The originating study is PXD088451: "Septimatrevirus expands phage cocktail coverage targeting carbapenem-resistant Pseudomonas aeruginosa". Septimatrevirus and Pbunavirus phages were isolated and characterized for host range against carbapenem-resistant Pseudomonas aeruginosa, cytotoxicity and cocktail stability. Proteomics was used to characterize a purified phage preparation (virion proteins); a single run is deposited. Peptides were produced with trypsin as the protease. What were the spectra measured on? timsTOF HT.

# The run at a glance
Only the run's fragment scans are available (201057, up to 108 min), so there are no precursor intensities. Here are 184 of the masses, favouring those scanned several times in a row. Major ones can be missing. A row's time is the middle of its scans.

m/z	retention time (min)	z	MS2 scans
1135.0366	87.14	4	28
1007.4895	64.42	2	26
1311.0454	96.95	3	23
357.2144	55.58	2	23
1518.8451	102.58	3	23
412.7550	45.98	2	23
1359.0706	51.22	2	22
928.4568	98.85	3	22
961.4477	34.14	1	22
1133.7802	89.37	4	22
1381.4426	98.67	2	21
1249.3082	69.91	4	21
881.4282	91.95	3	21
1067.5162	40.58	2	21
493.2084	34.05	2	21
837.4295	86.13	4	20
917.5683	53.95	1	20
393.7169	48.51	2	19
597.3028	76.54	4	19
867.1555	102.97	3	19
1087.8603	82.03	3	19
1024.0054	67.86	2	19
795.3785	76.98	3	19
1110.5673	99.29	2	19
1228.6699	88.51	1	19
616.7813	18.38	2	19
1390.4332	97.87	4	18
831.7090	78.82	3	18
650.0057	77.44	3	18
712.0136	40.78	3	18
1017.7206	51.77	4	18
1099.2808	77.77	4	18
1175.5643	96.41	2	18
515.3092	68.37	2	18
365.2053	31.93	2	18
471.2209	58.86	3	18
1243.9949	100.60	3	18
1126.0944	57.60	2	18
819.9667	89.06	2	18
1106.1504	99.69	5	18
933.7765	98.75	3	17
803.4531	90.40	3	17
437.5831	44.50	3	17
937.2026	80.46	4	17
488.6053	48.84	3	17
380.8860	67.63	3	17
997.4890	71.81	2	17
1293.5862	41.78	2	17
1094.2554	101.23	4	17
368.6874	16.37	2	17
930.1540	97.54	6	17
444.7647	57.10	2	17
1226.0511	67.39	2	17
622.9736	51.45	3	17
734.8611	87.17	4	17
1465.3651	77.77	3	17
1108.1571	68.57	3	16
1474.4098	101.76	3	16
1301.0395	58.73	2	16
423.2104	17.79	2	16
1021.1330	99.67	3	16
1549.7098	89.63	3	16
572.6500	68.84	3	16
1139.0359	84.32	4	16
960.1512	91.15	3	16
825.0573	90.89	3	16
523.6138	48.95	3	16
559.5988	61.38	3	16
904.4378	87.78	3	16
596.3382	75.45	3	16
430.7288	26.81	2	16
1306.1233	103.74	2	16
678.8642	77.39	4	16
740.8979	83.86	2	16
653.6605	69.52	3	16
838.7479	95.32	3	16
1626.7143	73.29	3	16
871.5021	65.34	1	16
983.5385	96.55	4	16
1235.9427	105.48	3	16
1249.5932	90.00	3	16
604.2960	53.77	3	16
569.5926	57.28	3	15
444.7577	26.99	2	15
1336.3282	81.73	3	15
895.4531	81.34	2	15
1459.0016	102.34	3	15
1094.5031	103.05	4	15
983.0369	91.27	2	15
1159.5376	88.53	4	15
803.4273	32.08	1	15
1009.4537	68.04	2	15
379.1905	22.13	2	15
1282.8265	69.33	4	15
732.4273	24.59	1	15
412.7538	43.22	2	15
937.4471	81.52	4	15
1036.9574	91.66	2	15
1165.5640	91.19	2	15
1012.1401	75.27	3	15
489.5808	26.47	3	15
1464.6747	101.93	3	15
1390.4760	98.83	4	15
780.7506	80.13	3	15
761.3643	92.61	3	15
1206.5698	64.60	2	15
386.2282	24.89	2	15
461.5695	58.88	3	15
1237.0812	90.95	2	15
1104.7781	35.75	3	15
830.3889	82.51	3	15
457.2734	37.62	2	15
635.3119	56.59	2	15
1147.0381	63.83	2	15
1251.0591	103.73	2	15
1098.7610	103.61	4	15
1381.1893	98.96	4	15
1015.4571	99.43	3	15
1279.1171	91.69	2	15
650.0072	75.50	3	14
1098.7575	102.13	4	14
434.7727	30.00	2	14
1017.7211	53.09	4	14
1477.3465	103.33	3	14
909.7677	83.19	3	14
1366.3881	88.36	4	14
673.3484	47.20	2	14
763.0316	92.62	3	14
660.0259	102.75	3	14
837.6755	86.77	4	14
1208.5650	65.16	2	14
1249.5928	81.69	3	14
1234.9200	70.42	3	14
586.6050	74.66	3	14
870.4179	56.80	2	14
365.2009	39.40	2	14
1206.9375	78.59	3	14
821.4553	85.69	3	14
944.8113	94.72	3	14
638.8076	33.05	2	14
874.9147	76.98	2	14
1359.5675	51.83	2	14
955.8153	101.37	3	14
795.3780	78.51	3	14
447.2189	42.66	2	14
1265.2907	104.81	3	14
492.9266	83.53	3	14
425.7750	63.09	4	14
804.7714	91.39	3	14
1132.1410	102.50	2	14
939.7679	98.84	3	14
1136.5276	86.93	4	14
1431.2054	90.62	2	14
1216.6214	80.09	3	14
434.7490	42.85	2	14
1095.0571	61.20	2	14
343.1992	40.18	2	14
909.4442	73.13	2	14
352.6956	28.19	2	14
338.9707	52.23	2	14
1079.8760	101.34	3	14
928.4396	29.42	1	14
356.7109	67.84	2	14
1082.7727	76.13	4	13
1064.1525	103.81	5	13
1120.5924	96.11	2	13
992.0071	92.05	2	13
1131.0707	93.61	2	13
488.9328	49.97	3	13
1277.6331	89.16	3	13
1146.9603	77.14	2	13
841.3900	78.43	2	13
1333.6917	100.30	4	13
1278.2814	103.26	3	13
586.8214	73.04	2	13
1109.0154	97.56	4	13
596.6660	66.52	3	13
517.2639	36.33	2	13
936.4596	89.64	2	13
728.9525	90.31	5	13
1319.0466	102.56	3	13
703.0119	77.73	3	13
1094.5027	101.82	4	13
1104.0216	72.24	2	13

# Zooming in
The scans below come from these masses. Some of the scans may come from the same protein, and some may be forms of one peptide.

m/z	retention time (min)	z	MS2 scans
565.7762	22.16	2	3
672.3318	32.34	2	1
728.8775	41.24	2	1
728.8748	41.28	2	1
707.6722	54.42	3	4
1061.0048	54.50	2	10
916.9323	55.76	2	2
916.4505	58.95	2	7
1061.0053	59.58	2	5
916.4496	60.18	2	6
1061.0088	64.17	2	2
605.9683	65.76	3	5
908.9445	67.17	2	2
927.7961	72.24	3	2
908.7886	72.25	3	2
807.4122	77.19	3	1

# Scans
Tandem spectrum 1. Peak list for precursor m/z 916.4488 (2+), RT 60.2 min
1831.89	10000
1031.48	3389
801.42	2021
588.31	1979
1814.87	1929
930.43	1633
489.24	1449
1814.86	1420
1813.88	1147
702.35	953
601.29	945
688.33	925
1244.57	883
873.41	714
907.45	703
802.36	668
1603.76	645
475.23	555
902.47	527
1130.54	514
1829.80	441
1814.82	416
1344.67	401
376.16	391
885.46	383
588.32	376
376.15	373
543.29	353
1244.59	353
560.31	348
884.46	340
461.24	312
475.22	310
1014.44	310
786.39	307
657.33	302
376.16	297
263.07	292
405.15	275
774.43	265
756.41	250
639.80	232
Putative IDs:
1. IDM[+15.9949]LVNVTGANSPEEAR | 0.99
From: Internal (Core) protein (A0A6M4B765, Pseudomonas phage Epa15)
Fragment assignments:
1831.89 → parent
1031.48 → y(10)
801.42 → b(7)
588.31 → b(5)
930.43 → y(9)
489.24 → b(4)
702.35 → b(6)
601.29 → y(5)
688.33 → y(6)
873.41 → y(8)
907.45 → parent-H2O²⁺
802.36 → y(7)
1603.76 → y(15)
902.47 → b(8)
1130.54 → y(11)
885.46 → b(8)-NH3
1244.59 → y(12)
560.31 → a(5)
884.46 → b(8)-H2O
461.24 → a(4)
1014.44 → y(10)-NH3
376.16 → b(3)

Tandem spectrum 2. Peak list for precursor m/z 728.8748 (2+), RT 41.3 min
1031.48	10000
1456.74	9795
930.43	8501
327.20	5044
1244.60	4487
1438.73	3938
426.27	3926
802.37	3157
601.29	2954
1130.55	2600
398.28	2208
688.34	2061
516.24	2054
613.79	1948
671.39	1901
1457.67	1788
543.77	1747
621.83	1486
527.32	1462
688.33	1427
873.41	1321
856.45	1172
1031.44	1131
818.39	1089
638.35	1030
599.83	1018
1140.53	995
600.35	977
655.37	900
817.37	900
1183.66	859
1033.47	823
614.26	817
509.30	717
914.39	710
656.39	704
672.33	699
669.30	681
Relative to scan 1, this peptide measures about 375.15 Da lighter. Shared peaks include that scan's y(5), y(6), y(7), y(8), y(9), y(10), y(11) and y(12). Shifted by that mass: that scan's b(6) to 327.20 (b(3) here), b(7) to 426.27 (b(4) here), b(8) to 527.32 (b(5) here).
Putative IDs:
1. LVNVTGANSPEEAR | 0.99
From: Internal (Core) protein (A0A6M4B765, Pseudomonas phage Epa15)
Fragment assignments:
1031.48 → y(10)
1456.74 → parent
930.43 → y(9)
327.20 → b(3)
1244.60 → y(12)
426.27 → b(4)
802.37 → y(7)
601.29 → y(5)
1130.55 → y(11)
398.28 → a(4)
516.24 → y(10)²⁺
613.79 → y(12)-H2O²⁺
527.32 → b(5)
688.33 → y(6)
873.41 → y(8)
856.45 → b(9)
638.35 → b(7)-NH3
655.37 → b(7)
509.30 → b(5)-H2O
672.33 → y(13)²⁺

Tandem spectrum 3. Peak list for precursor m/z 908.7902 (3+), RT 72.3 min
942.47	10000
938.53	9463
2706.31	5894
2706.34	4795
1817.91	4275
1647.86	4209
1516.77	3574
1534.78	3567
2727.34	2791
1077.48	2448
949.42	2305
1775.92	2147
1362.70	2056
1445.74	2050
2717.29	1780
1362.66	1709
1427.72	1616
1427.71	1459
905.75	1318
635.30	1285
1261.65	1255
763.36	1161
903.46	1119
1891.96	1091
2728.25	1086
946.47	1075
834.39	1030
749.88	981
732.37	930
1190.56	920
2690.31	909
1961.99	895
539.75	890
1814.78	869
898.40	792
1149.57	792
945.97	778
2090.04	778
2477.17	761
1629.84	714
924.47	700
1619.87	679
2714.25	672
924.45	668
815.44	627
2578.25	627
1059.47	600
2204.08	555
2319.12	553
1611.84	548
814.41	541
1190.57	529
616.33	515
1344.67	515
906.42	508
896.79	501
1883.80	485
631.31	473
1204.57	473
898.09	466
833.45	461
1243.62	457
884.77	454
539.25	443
Putative IDs:
1. EIFSKQTADQLTTAIQDAQNDSATK | 0.99
From: Internal (Core) protein (A0A6M4B765, Pseudomonas phage Epa15)
Fragment assignments:
1647.86 → b(15)
1516.77 → b(14)-H2O
1534.78 → b(14)
1077.48 → y(10)
949.42 → y(9)
1775.92 → b(16)
1362.70 → b(12)
1445.74 → b(13)-H2O
1362.66 → y(13)
635.30 → y(6)
1261.65 → b(11)
763.36 → y(7)
946.47 → b(17)²⁺+i
834.39 → y(8)
732.37 → b(13)²⁺
1190.56 → y(11)
1961.99 → b(18)
945.97 → b(17)²⁺
2090.04 → b(19)
2477.17 → b(23)
1629.84 → b(15)-H2O
1619.87 → a(15)
815.44 → b(15)-H2O²⁺
2578.25 → b(24)
1059.47 → y(10)-H2O
2204.08 → b(20)
2319.12 → b(21)
1344.67 → b(12)-H2O
631.31 → y(12)²⁺
1243.62 → b(11)-H2O
539.25 → y(10)²⁺

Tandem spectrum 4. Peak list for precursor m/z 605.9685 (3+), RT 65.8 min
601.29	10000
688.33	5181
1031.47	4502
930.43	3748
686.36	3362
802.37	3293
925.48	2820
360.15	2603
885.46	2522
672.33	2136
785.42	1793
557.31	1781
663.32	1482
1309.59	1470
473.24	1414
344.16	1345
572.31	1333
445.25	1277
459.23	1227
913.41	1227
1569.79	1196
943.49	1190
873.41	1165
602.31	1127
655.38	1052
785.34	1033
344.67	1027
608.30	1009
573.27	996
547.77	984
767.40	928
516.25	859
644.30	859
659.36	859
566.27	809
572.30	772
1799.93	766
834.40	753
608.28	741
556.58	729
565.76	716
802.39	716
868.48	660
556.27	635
Compared with scan 1, this peptide measures about 16.00 Da lighter. The peaks in common include that scan's y(5), y(6), y(7), y(8), y(9) and y(10). Shifted by that mass: that scan's b(3) to 360.15, b(4) to 473.24, b(5) to 572.31, b(6) to 686.36, b(7) to 785.42.
Putative IDs:
1. IDMLVNVTGANSPEEAR | 0.99
From: Internal (Core) protein (A0A6M4B765, Pseudomonas phage Epa15)
Fragment assignments:
601.29 → y(5)
688.33 → y(6)
1031.47 → y(10)
930.43 → y(9)
686.36 → b(6)
802.37 → y(7)
925.48 → b(9)-H2O
360.15 → b(3)
672.33 → y(13)²⁺
785.42 → b(7)
663.32 → y(13)-H2O²⁺
473.24 → b(4)
344.16 → int(TGAN)
572.31 → b(5)
459.23 → int(DMLV)
913.41 → y(9)-NH3
1569.79 → y(15)-H2O
943.49 → b(9)
873.41 → y(8)
785.34 → y(7)-NH3
344.67 → y(6)²⁺

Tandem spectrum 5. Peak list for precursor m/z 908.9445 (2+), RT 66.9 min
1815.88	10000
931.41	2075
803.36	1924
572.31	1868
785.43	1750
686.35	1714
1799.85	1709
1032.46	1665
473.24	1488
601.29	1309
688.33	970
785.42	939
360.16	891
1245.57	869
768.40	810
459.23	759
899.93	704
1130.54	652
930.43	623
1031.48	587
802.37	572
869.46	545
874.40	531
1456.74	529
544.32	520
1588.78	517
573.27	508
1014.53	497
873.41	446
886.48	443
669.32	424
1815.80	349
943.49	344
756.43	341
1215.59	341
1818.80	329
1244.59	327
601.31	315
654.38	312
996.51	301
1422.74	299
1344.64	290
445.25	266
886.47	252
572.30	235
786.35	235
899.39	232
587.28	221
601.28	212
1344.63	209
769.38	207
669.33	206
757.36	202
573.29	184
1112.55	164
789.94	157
Compared with scan 4, this peptide measures about 0.99 Da heavier. Shared peaks include scan 4's b(3), b(4), b(5), b(6), b(7), b(9), y(5) and y(6). Moved by the same mass: scan 4's y(7) to 803.36, y(8) to 874.40, y(9) to 931.41, y(10) to 1032.46.
Putative IDs:
1. IDMLVNVTGAN[+0.9840]SPEEAR | 0.65
2. IDMLVNVTGANSPEEAR picked at isotope +1 | 0.35
From: Internal (Core) protein (A0A6M4B765, Pseudomonas phage Epa15)
Fragment assignments (best match):
931.41 → y(9)
803.36 → y(7)
572.31 → b(5)
686.35 → b(6)
1032.46 → y(10)
473.24 → b(4)
601.29 → y(5)
688.33 → y(6)
785.42 → b(7)
360.16 → b(3)
1245.57 → y(12)
768.40 → b(7)-NH3
459.23 → int(DMLV)
899.93 → parent-H2O²⁺
869.46 → b(8)-NH3
874.40 → y(8)
1588.78 → y(15)
1014.53 → b(10)
669.32 → b(6)-NH3
943.49 → b(9)
996.51 → b(10)-H2O
1344.64 → y(13)
886.47 → b(8)
1112.55 → b(11)-NH3

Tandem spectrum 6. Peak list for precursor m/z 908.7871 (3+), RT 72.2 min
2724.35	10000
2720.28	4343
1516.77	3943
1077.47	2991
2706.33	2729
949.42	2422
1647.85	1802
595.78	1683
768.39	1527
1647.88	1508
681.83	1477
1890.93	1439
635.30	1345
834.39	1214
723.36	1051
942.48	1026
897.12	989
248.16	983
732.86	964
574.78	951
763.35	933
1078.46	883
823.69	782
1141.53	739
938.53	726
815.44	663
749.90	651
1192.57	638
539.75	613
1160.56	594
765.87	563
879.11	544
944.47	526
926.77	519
Same precursor as scan 3 and at about the same time. The peaks in common include scan 3's b(15), y(6), y(7), y(8), y(9) and y(10).
Putative IDs:
1. EIFSKQTADQLTTAIQDAQNDSATK | 0.90
From: Internal (Core) protein (A0A6M4B765, Pseudomonas phage Epa15)
Fragment assignments:
1516.77 → b(14)-H2O
1077.47 → y(10)
949.42 → y(9)
1647.85 → b(15)
595.78 → y(11)²⁺
681.83 → y(13)²⁺
1890.93 → b(17)
635.30 → y(6)
834.39 → y(8)
723.36 → b(13)-H2O²⁺
574.78 → b(10)²⁺
763.35 → y(7)

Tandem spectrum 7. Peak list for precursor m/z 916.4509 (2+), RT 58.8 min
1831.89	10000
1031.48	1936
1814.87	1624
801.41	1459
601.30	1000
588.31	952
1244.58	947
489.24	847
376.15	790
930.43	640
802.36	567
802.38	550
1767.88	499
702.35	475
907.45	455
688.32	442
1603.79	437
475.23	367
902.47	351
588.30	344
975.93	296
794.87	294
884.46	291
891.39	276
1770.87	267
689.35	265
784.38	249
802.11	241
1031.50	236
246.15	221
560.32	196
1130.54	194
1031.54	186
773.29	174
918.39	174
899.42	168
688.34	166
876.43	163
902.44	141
Same precursor as scan 1. Recurring here: scan 1's y(5), y(6), y(7), y(9), y(10), y(11), y(12) and y(15).
Putative IDs:
1. IDM[+15.9949]LVNVTGANSPEEAR | 0.99
From: Internal (Core) protein (A0A6M4B765, Pseudomonas phage Epa15)
Fragment assignments:
1831.89 → parent
1031.48 → y(10)
801.41 → b(7)
601.30 → y(5)
588.31 → b(5)
1244.58 → y(12)
489.24 → b(4)
376.15 → b(3)
930.43 → y(9)
802.36 → y(7)
802.38 → y(15)²⁺
702.35 → b(6)
907.45 → parent-H2O²⁺
688.32 → y(6)
1603.79 → y(15)
902.47 → b(8)
884.46 → b(8)-H2O
784.38 → b(7)-NH3
246.15 → y(2)
1130.54 → y(11)

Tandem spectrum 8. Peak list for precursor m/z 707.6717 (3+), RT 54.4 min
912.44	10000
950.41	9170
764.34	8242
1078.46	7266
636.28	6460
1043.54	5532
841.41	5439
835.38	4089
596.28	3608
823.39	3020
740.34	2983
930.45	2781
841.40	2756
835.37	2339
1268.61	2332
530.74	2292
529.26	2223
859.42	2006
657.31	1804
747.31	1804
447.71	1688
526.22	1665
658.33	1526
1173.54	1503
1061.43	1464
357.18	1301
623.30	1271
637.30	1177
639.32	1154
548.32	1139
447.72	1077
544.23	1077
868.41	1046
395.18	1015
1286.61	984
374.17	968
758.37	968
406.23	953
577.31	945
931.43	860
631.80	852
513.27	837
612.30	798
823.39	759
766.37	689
Putative IDs:
1. QTADQLTTAIQDAQN[+0.9840]DSATK | 0.95
From: Internal (Core) protein (A0A6M4B765, Pseudomonas phage Epa15)
Fragment assignments:
912.44 → b(9)-H2O
950.41 → y(9)
764.34 → y(7)
1078.46 → y(10)
636.28 → y(6)
1043.54 → b(10)
841.41 → b(8)-H2O
835.38 → y(8)
596.28 → y(11)²⁺
930.45 → b(9)
1268.61 → b(12)-H2O
530.74 → y(10)-H2O²⁺
859.42 → b(8)
657.31 → b(6)
747.31 → y(7)-NH3
526.22 → b(5)-H2O
1173.54 → y(11)-H2O
1061.43 → y(10)-NH3
639.32 → b(6)-H2O
544.23 → b(5)
1286.61 → b(12)
374.17 → y(7)-NH3²⁺
758.37 → b(7)
406.23 → y(4)
631.80 → y(12)²⁺

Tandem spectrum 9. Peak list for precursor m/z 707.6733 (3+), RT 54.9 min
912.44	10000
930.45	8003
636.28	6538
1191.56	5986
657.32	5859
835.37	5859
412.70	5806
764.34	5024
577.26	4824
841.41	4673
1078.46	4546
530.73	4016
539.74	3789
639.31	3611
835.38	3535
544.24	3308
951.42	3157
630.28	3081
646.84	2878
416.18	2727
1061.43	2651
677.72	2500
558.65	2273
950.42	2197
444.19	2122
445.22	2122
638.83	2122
The same precursor as scan 8 and at about the same time. Shared peaks include scan 8's b(5), b(6), b(9), y(6), y(7), y(8), y(9) and y(10).
Putative IDs:
1. QTADQLTTAIQDAQN[+0.9840]DSATK | 0.80
From: Internal (Core) protein (A0A6M4B765, Pseudomonas phage Epa15), if the peptide is right
Fragment assignments:
912.44 → b(9)-H2O
930.45 → b(9)
636.28 → y(6)
1191.56 → y(11)
657.32 → b(6)
764.34 → y(7)
841.41 → b(8)-H2O
1078.46 → y(10)
530.73 → y(10)-H2O²⁺
539.74 → y(10)²⁺
639.31 → b(6)-H2O
835.38 → y(8)
544.24 → b(5)
416.18 → b(4)
1061.43 → y(10)-NH3
950.42 → y(9)

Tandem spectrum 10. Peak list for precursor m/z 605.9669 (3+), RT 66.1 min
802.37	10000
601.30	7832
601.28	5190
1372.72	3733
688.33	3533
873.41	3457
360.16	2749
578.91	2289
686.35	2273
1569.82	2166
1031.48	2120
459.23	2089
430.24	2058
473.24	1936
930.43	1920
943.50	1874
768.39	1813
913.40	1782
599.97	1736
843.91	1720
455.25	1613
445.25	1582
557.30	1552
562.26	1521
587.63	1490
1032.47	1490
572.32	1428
Same precursor as scan 4 and at about the same time. The peaks in common include scan 4's b(6), b(9), y(5), y(6), y(7), y(8), y(9) and y(10).
Putative IDs:
1. IDMLVNVTGANSPEEAR | 0.99
From: Internal (Core) protein (A0A6M4B765, Pseudomonas phage Epa15)
Fragment assignments:
802.37 → y(7)
601.30 → y(5)
688.33 → y(6)
873.41 → y(8)
360.16 → b(3)
686.35 → b(6)
1031.48 → y(10)
459.23 → int(DMLV)
473.24 → b(4)
930.43 → y(9)
943.50 → b(9)
768.39 → b(7)-NH3
913.40 → y(9)-NH3
599.97 → parent-H2O³⁺
445.25 → a(4)
572.32 → b(5)

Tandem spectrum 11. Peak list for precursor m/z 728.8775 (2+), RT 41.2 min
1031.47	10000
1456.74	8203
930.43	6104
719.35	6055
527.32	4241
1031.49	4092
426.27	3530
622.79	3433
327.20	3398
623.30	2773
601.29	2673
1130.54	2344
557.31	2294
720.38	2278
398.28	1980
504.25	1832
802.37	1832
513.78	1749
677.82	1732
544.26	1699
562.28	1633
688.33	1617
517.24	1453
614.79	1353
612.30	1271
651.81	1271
Same precursor as scan 2 and at about the same time. The peaks in common include scan 2's b(4), b(5), y(5), y(6), y(7), y(9), y(10) and y(11).
Putative IDs:
1. LVNVTGANSPEEAR | 0.99
From: Internal (Core) protein (A0A6M4B765, Pseudomonas phage Epa15)
Fragment assignments:
1031.47 → y(10)
1456.74 → parent
930.43 → y(9)
527.32 → b(5)
426.27 → b(4)
327.20 → b(3)
601.29 → y(5)
1130.54 → y(11)
398.28 → a(4)
504.25 → y(4)
802.37 → y(7)
688.33 → y(6)

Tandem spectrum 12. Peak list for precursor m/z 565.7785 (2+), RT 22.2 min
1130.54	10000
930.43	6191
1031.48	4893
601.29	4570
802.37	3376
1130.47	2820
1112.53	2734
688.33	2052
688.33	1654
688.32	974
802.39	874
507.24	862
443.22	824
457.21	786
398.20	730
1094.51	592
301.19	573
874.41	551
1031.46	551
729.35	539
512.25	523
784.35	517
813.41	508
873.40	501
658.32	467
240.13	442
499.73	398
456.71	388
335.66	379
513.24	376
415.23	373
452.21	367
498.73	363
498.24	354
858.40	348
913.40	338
Relative to scan 2, the neutral mass is about 326.19 Da lighter. Shared peaks include scan 2's y(5), y(6), y(7), y(8), y(9) and y(10).
Putative IDs:
1. VTGANSPEEAR | 0.99
From: Internal (Core) protein (A0A6M4B765, Pseudomonas phage Epa15)
Fragment assignments:
1130.54 → parent
930.43 → y(9)
1031.48 → y(10)
601.29 → y(5)
802.37 → y(7)
688.33 → y(6)
507.24 → y(10)-H2O²⁺
443.22 → b(5)
457.21 → y(9)-NH3²⁺
874.41 → y(8)+i
873.40 → y(8)
240.13 → b(3)-H2O
456.71 → y(9)-H2O²⁺
335.66 → y(6)-H2O²⁺
415.23 → a(5)
913.40 → y(9)-NH3

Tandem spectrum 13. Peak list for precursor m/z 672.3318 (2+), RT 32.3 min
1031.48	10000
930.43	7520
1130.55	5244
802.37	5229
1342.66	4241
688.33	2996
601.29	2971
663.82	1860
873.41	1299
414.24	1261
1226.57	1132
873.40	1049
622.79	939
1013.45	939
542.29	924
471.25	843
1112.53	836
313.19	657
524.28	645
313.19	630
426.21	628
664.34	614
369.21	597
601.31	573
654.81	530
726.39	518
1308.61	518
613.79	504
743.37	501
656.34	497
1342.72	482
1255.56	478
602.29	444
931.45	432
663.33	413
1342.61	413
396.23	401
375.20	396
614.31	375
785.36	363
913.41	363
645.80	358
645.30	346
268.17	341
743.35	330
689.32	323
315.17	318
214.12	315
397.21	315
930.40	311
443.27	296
Relative to scan 2, the neutral mass is about 113.09 Da lighter. Shared peaks include that scan's y(5), y(6), y(7), y(8), y(9), y(10) and y(11). Shifted by that mass: that scan's b(3) to 214.12 (b(2) here), b(4) to 313.19 (b(3) here), b(5) to 414.24 (b(4) here), b(7) to 542.29 (b(6) here), b(9) to 743.37 (b(8) here).
Putative IDs:
1. VNVTGANSPEEAR | 0.99
From: Internal (Core) protein (A0A6M4B765, Pseudomonas phage Epa15)
Fragment assignments:
1031.48 → y(10)
930.43 → y(9)
1130.55 → y(11)
802.37 → y(7)
688.33 → y(6)
601.29 → y(5)
663.82 → parent-NH3²⁺
414.24 → b(4)
1226.57 → y(12)-H2O
873.40 → y(8)
622.79 → y(12)²⁺
1013.45 → y(10)-H2O
542.29 → b(6)
471.25 → b(5)
1112.53 → y(11)-H2O
524.28 → b(6)-H2O
313.19 → b(3)
613.79 → y(12)-H2O²⁺
743.37 → b(8)
656.34 → b(7)
663.33 → parent-H2O²⁺
396.23 → b(4)-H2O
375.20 → y(3)
785.36 → y(7)-NH3
913.41 → y(9)-NH3
315.17 → int(NVT)
214.12 → b(2)
397.21 → b(4)-NH3

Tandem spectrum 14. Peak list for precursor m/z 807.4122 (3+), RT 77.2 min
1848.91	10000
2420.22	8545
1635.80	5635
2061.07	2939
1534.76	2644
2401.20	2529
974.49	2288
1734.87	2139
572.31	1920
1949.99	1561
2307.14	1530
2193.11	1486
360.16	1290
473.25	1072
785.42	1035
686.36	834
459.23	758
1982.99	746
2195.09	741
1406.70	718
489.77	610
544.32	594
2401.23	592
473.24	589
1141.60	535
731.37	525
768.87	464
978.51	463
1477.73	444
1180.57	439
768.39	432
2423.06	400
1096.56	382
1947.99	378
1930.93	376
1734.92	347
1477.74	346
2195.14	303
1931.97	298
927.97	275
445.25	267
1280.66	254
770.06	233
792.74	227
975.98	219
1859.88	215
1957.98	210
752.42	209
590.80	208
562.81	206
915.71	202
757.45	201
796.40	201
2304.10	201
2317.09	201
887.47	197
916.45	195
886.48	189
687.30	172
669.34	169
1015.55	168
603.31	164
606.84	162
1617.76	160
Relative to scan 4, the neutral mass is about 604.33 Da heavier. Recurring here: that scan's b(3), b(4), b(5), b(6) and b(7). Moved by the same mass, divided by the ion's charge: scan 4's y(7) to 1406.70 (y(12) here), y(8) to 1477.73 (y(13) here), y(9) to 1534.76 (y(14) here), y(10) to 1635.80 (y(15) here), y(13)²⁺ to 974.49 (y(18)²⁺ here).
Putative IDs:
1. IDMLVNVTGANSPEEAREIFSK | 0.99
From: Internal (Core) protein (A0A6M4B765, Pseudomonas phage Epa15)
Fragment assignments:
1848.91 → y(17)
2420.22 → parent
1635.80 → y(15)
2061.07 → y(19)
1534.76 → y(14)
974.49 → y(18)²⁺
1734.87 → y(16)
572.31 → b(5)
2307.14 → y(21)
360.16 → b(3)
473.25 → b(4)
785.42 → b(7)
686.36 → b(6)
459.23 → int(DMLV)
1406.70 → y(12)
544.32 → a(5)
731.37 → y(20)³⁺
1477.73 → y(13)
768.39 → b(7)-NH3
1096.56 → y(20)²⁺
1947.99 → y(18)
445.25 → a(4)
887.47 → b(8)+i
916.45 → y(17)-NH3²⁺
886.48 → b(8)
603.31 → y(10)²⁺

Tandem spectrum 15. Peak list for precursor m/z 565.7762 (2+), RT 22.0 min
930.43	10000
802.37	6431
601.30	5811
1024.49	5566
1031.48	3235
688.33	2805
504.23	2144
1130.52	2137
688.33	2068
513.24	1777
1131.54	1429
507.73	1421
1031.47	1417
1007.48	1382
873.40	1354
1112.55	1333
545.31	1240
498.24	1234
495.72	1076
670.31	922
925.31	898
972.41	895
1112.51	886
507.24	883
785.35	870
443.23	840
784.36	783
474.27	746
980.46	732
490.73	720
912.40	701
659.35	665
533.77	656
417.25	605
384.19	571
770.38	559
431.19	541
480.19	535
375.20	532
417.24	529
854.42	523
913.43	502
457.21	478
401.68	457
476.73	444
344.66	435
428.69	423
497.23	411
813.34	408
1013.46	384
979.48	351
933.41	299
Same precursor as scan 12 and at about the same time. Recurring here: scan 12's b(5), y(5), y(6), y(7), y(8), y(9) and y(10).
Putative IDs:
1. VTGANSPEEAR | 0.99
From: Internal (Core) protein (A0A6M4B765, Pseudomonas phage Epa15)
Fragment assignments:
930.43 → y(9)
802.37 → y(7)
601.30 → y(5)
688.33 → y(6)
504.23 → y(4)
513.24 → b(6)-NH3
507.73 → y(10)-NH3²⁺
1031.47 → y(10)
873.40 → y(8)
670.31 → y(6)-H2O
507.24 → y(10)-H2O²⁺
785.35 → y(7)-NH3
443.23 → b(5)
784.36 → y(7)-H2O
912.40 → y(9)-H2O
375.20 → y(3)
457.21 → y(9)-NH3²⁺
401.68 → y(7)²⁺
344.66 → y(6)²⁺
428.69 → y(8)-NH3²⁺
1013.46 → y(10)-H2O

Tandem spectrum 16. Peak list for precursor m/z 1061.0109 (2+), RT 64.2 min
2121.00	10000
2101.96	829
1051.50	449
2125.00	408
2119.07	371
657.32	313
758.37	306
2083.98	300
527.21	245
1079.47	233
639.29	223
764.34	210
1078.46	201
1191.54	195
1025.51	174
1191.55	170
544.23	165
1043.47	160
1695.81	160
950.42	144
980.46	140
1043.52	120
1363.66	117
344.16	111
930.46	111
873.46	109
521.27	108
Same neutral mass as scan 8, at another charge, but 10 min later. Shared peaks include scan 8's b(5), b(6), b(7), b(9), b(10), y(7), y(9) and y(10).
Putative IDs:
1. QTADQLTTAIQDAQN[+0.9840]DSATK | 0.70
2. QTADQLTTAIQDAQ[+0.9840]NDSATK | 0.15
From: Internal (Core) protein (A0A6M4B765, Pseudomonas phage Epa15)
Fragment assignments (best match):
2121.00 → parent
657.32 → b(6)
758.37 → b(7)
527.21 → b(5)-NH3
764.34 → y(7)
1078.46 → y(10)
1025.51 → b(10)-H2O
1191.55 → y(11)
544.23 → b(5)
950.42 → y(9)
1043.52 → b(10)
1363.66 → y(13)
930.46 → b(9)

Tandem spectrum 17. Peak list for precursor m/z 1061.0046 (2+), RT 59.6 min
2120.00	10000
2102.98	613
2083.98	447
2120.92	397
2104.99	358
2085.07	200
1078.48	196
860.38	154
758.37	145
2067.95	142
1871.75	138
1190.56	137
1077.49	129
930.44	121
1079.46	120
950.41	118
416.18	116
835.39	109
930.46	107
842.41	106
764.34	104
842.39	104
The same neutral mass as scan 8, at another charge, but 5 min later. Recurring here: scan 8's b(7), b(9), y(7), y(8), y(9) and y(10).
Putative IDs:
1. QTADQLTTAIQDAQN[+0.9840]DSATK | 0.70
2. QTADQLTTAIQDAQ[+0.9840]NDSATK | 0.15
From: Internal (Core) protein (A0A6M4B765, Pseudomonas phage Epa15)
Fragment assignments (best match):
1078.48 → y(10)
758.37 → b(7)
950.41 → y(9)
416.18 → b(4)
835.39 → y(8)
930.46 → b(9)
764.34 → y(7)
842.39 → b(8)-NH3

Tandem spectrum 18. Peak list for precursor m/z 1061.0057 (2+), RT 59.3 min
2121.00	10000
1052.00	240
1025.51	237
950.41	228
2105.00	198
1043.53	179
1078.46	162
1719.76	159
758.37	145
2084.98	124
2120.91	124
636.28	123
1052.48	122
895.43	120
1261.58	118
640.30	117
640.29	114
The same neutral mass as scan 8, at another charge, but 5 min later. Shared peaks include that scan's b(7), b(10), y(6), y(9) and y(10).
Putative IDs:
1. QTADQLTTAIQDAQN[+0.9840]DSATK | 0.55
From: Internal (Core) protein (A0A6M4B765, Pseudomonas phage Epa15), if the peptide is right
Fragment assignments:
2121.00 → parent
1052.00 → parent-H2O²⁺
1025.51 → b(10)-H2O
950.41 → y(9)
1043.53 → b(10)
1078.46 → y(10)
758.37 → b(7)
636.28 → y(6)
1052.48 → parent-NH3²⁺
640.30 → b(6)-NH3

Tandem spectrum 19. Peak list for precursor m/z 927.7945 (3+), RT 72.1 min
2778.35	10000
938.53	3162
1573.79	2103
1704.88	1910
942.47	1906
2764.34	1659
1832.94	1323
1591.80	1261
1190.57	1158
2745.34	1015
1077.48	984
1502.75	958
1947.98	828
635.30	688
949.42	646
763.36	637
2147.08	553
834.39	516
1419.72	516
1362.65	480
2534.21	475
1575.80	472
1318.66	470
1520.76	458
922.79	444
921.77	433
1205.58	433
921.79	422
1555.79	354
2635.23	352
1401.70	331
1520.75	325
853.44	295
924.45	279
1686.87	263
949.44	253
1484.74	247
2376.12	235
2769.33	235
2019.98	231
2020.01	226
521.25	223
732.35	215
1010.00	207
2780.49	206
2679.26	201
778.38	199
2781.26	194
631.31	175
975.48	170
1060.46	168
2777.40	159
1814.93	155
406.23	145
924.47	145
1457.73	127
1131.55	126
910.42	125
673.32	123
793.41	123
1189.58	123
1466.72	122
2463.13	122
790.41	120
Against scan 3, this peptide measures about 57.01 Da heavier. Shared peaks include that scan's y(6), y(7), y(8), y(9), y(10), y(11), y(12)²⁺ and y(13). Shifted by that mass: that scan's b(11) to 1318.66, b(12) to 1419.72, b(14) to 1591.80, b(15) to 1704.88, b(16) to 1832.94.
Putative IDs:
1. EIFSK[+57.0215]QTADQLTTAIQDAQNDSATK | 0.55
2. [+57.0215]-EIFSKQTADQLTTAIQDAQNDSATK | 0.10
3. E[+57.0215]IFSKQTADQLTTAIQDAQNDSATK | 0.05
From: Internal (Core) protein (A0A6M4B765, Pseudomonas phage Epa15), if the peptide is right
Fragment assignments (best match):
1573.79 → b(14)-H2O
1704.88 → b(15)
1832.94 → b(16)
1591.80 → b(14)
1190.57 → y(11)
1077.48 → y(10)
1502.75 → b(13)-H2O
1947.98 → b(17)
635.30 → y(6)
949.42 → y(9)
763.36 → y(7)
2147.08 → b(19)
834.39 → y(8)
1419.72 → b(12)
1362.65 → y(13)
2534.21 → b(23)
1318.66 → b(11)
1520.76 → b(13)
1205.58 → b(10)
921.79 → parent-H2O³⁺
2635.23 → b(24)
1401.70 → b(12)-H2O
1686.87 → b(15)-H2O
2376.12 → b(21)
521.25 → y(5)
732.35 → y(14)²⁺
1010.00 → b(18)²⁺
631.31 → y(12)²⁺
1060.46 → y(10)-NH3
1814.93 → b(16)-H2O
406.23 → y(4)
910.42 → y(17)²⁺
673.32 → y(13)-NH3²⁺
2463.13 → b(22)
790.41 → b(6)

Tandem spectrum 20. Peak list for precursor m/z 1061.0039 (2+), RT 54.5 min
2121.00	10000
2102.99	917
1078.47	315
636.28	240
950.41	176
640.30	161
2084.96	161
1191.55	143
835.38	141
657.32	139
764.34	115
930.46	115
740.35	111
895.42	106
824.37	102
The same neutral mass as scan 8, at another charge and at about the same time. The peaks in common include that scan's b(6), b(9), y(6), y(7), y(8), y(9) and y(10).
Putative IDs:
1. QTADQLTTAIQDAQN[+0.9840]DSATK | 0.80
From: Internal (Core) protein (A0A6M4B765, Pseudomonas phage Epa15), if the peptide is right
Fragment assignments:
2121.00 → parent
1078.47 → y(10)
636.28 → y(6)
950.41 → y(9)
640.30 → b(6)-NH3
1191.55 → y(11)
835.38 → y(8)
657.32 → b(6)
764.34 → y(7)
930.46 → b(9)
740.35 → b(7)-H2O

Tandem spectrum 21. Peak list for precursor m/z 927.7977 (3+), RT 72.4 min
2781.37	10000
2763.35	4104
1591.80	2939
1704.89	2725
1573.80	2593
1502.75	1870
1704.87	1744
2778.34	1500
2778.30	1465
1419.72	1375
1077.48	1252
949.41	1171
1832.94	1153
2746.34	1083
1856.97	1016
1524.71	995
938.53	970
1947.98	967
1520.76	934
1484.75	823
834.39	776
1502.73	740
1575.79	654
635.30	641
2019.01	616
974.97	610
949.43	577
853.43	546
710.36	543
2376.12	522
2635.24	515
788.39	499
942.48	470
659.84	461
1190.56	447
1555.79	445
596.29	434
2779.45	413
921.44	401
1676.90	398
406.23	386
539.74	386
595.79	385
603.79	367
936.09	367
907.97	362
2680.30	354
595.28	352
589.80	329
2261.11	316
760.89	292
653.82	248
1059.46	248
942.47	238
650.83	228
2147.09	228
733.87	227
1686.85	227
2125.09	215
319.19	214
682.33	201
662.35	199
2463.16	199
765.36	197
Compared with scan 3, this peptide measures about 57.02 Da heavier. Recurring here: scan 3's y(6), y(8), y(9), y(10) and y(11). Shifted by that mass, divided by the ion's charge: that scan's b(12) to 1419.72, b(13)²⁺ to 760.89, b(14) to 1591.80, b(15) to 1704.87, b(16) to 1832.94.
Putative IDs:
1. EIFSK[+57.0215]QTADQLTTAIQDAQNDSATK | 0.55
2. [+57.0215]-EIFSKQTADQLTTAIQDAQNDSATK | 0.10
3. E[+57.0215]IFSKQTADQLTTAIQDAQNDSATK | 0.05
From: Internal (Core) protein (A0A6M4B765, Pseudomonas phage Epa15), if the peptide is right
Fragment assignments (best match):
2781.37 → parent
1591.80 → b(14)
1573.80 → b(14)-H2O
1502.75 → b(13)-H2O
1704.87 → b(15)
1419.72 → b(12)
1077.48 → y(10)
1832.94 → b(16)
1947.98 → b(17)
1520.76 → b(13)
834.39 → y(8)
635.30 → y(6)
2019.01 → b(18)
949.43 → y(9)
710.36 → b(12)²⁺
2376.12 → b(21)
2635.24 → b(24)
659.84 → b(11)²⁺
1190.56 → y(11)
596.29 → y(11)²⁺+i
1676.90 → a(15)
406.23 → y(4)
595.79 → y(11)²⁺
907.97 → b(16)-H2O²⁺
2261.11 → b(20)
760.89 → b(13)²⁺
1059.46 → y(10)-H2O
650.83 → b(11)-H2O²⁺
2147.09 → b(19)
1686.85 → b(15)-H2O
319.19 → y(3)
662.35 → b(5)
2463.16 → b(22)

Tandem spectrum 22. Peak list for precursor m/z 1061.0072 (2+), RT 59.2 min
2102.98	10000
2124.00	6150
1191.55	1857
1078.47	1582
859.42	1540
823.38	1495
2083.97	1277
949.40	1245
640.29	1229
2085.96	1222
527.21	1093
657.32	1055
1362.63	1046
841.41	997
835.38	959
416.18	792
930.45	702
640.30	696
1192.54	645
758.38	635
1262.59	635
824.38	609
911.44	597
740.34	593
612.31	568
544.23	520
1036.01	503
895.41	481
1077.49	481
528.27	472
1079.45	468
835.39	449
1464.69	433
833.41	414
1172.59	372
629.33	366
The same neutral mass as scan 8, in a different charge state, but 5 min later. The peaks in common include that scan's b(5), b(6), b(7), b(8), b(9), y(8) and y(10).
Putative IDs:
1. QTADQLTTAIQDAQN[+0.9840]DSATK | 0.70
2. QTADQLTTAIQDAQ[+0.9840]NDSATK | 0.15
From: Internal (Core) protein (A0A6M4B765, Pseudomonas phage Epa15)
Fragment assignments (best match):
1191.55 → y(11)
1078.47 → y(10)
859.42 → b(8)
527.21 → b(5)-NH3
657.32 → b(6)
841.41 → b(8)-H2O
835.38 → y(8)
416.18 → b(4)
930.45 → b(9)
640.30 → b(6)-NH3
758.38 → b(7)
1262.59 → y(12)
544.23 → b(5)
1464.69 → y(14)
629.33 → a(6)

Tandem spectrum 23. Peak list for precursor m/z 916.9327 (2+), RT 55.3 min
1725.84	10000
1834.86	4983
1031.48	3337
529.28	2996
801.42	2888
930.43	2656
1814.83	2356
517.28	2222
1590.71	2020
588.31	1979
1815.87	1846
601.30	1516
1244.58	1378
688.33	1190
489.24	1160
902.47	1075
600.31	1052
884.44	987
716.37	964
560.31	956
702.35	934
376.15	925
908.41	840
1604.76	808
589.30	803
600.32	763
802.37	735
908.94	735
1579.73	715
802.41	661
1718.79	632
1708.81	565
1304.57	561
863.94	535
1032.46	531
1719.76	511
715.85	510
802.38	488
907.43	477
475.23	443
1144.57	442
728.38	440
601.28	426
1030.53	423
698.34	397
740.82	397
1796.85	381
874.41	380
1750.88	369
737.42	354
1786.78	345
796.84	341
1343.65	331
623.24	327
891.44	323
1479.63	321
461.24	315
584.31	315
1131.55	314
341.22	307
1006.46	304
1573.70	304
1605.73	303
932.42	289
Putative IDs:
1. IDM[+15.9949]LVNVTGANSPEEAR picked at isotope +1 | 0.90
From: Internal (Core) protein (A0A6M4B765, Pseudomonas phage Epa15)
Fragment assignments:
1031.48 → y(10)
801.42 → b(7)
930.43 → y(9)
588.31 → b(5)
601.30 → y(5)
1244.58 → y(12)
688.33 → y(6)
489.24 → b(4)
902.47 → b(8)
560.31 → a(5)
702.35 → b(6)
376.15 → b(3)
802.37 → y(7)
1718.79 → y(16)
802.38 → y(15)²⁺
907.43 → parent-H2O²⁺
1144.57 → b(11)
1030.53 → b(10)
737.42 → b(7)-CH4SO
1343.65 → y(13)
461.24 → a(4)

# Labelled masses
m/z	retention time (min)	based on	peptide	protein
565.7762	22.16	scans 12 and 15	VTGANSPEEAR	Internal (Core) protein (A0A6M4B765)
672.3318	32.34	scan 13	VNVTGANSPEEAR	Internal (Core) protein (A0A6M4B765)
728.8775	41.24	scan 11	LVNVTGANSPEEAR	Internal (Core) protein (A0A6M4B765)
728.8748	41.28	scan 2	LVNVTGANSPEEAR	Internal (Core) protein (A0A6M4B765)
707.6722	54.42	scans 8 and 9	QTADQLTTAIQDAQN[+0.9840]DSATK	Internal (Core) protein (A0A6M4B765)
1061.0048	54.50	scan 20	QTADQLTTAIQDAQN[+0.9840]DSATK (uncertain)	Internal (Core) protein (A0A6M4B765), if the peptide is right
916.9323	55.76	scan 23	IDM[+15.9949]LVNVTGANSPEEAR picked at isotope +1	Internal (Core) protein (A0A6M4B765)
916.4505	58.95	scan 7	IDM[+15.9949]LVNVTGANSPEEAR	Internal (Core) protein (A0A6M4B765)
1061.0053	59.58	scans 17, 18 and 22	QTADQLTTAIQDAQN[+0.9840]DSATK (site uncertain)	Internal (Core) protein (A0A6M4B765)
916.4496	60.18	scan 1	IDM[+15.9949]LVNVTGANSPEEAR	Internal (Core) protein (A0A6M4B765)
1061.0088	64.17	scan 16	QTADQLTTAIQDAQN[+0.9840]DSATK (site uncertain)	Internal (Core) protein (A0A6M4B765)
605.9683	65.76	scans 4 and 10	IDMLVNVTGANSPEEAR	Internal (Core) protein (A0A6M4B765)
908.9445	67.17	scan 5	IDMLVNVTGAN[+0.9840]SPEEAR (uncertain)	Internal (Core) protein (A0A6M4B765)
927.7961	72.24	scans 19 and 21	EIFSK[+57.0215]QTADQLTTAIQDAQNDSATK (uncertain)	Internal (Core) protein (A0A6M4B765), if the peptide is right
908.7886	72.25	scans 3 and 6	EIFSKQTADQLTTAIQDAQNDSATK	Internal (Core) protein (A0A6M4B765)
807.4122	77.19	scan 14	IDMLVNVTGANSPEEAREIFSK	Internal (Core) protein (A0A6M4B765)

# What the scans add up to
- Scans 1, 2, 3, 4, 5, 6, 7, 8, 10, 11, 12, 13, 14, 15, 16, 17, 22 and 23: 7 peptides of Internal (Core) protein (A0A6M4B765, Pseudomonas phage Epa15). These scans cover residues 814-855 of its 858 residues. Scans 9, 18, 19, 20 and 21 may belong here too.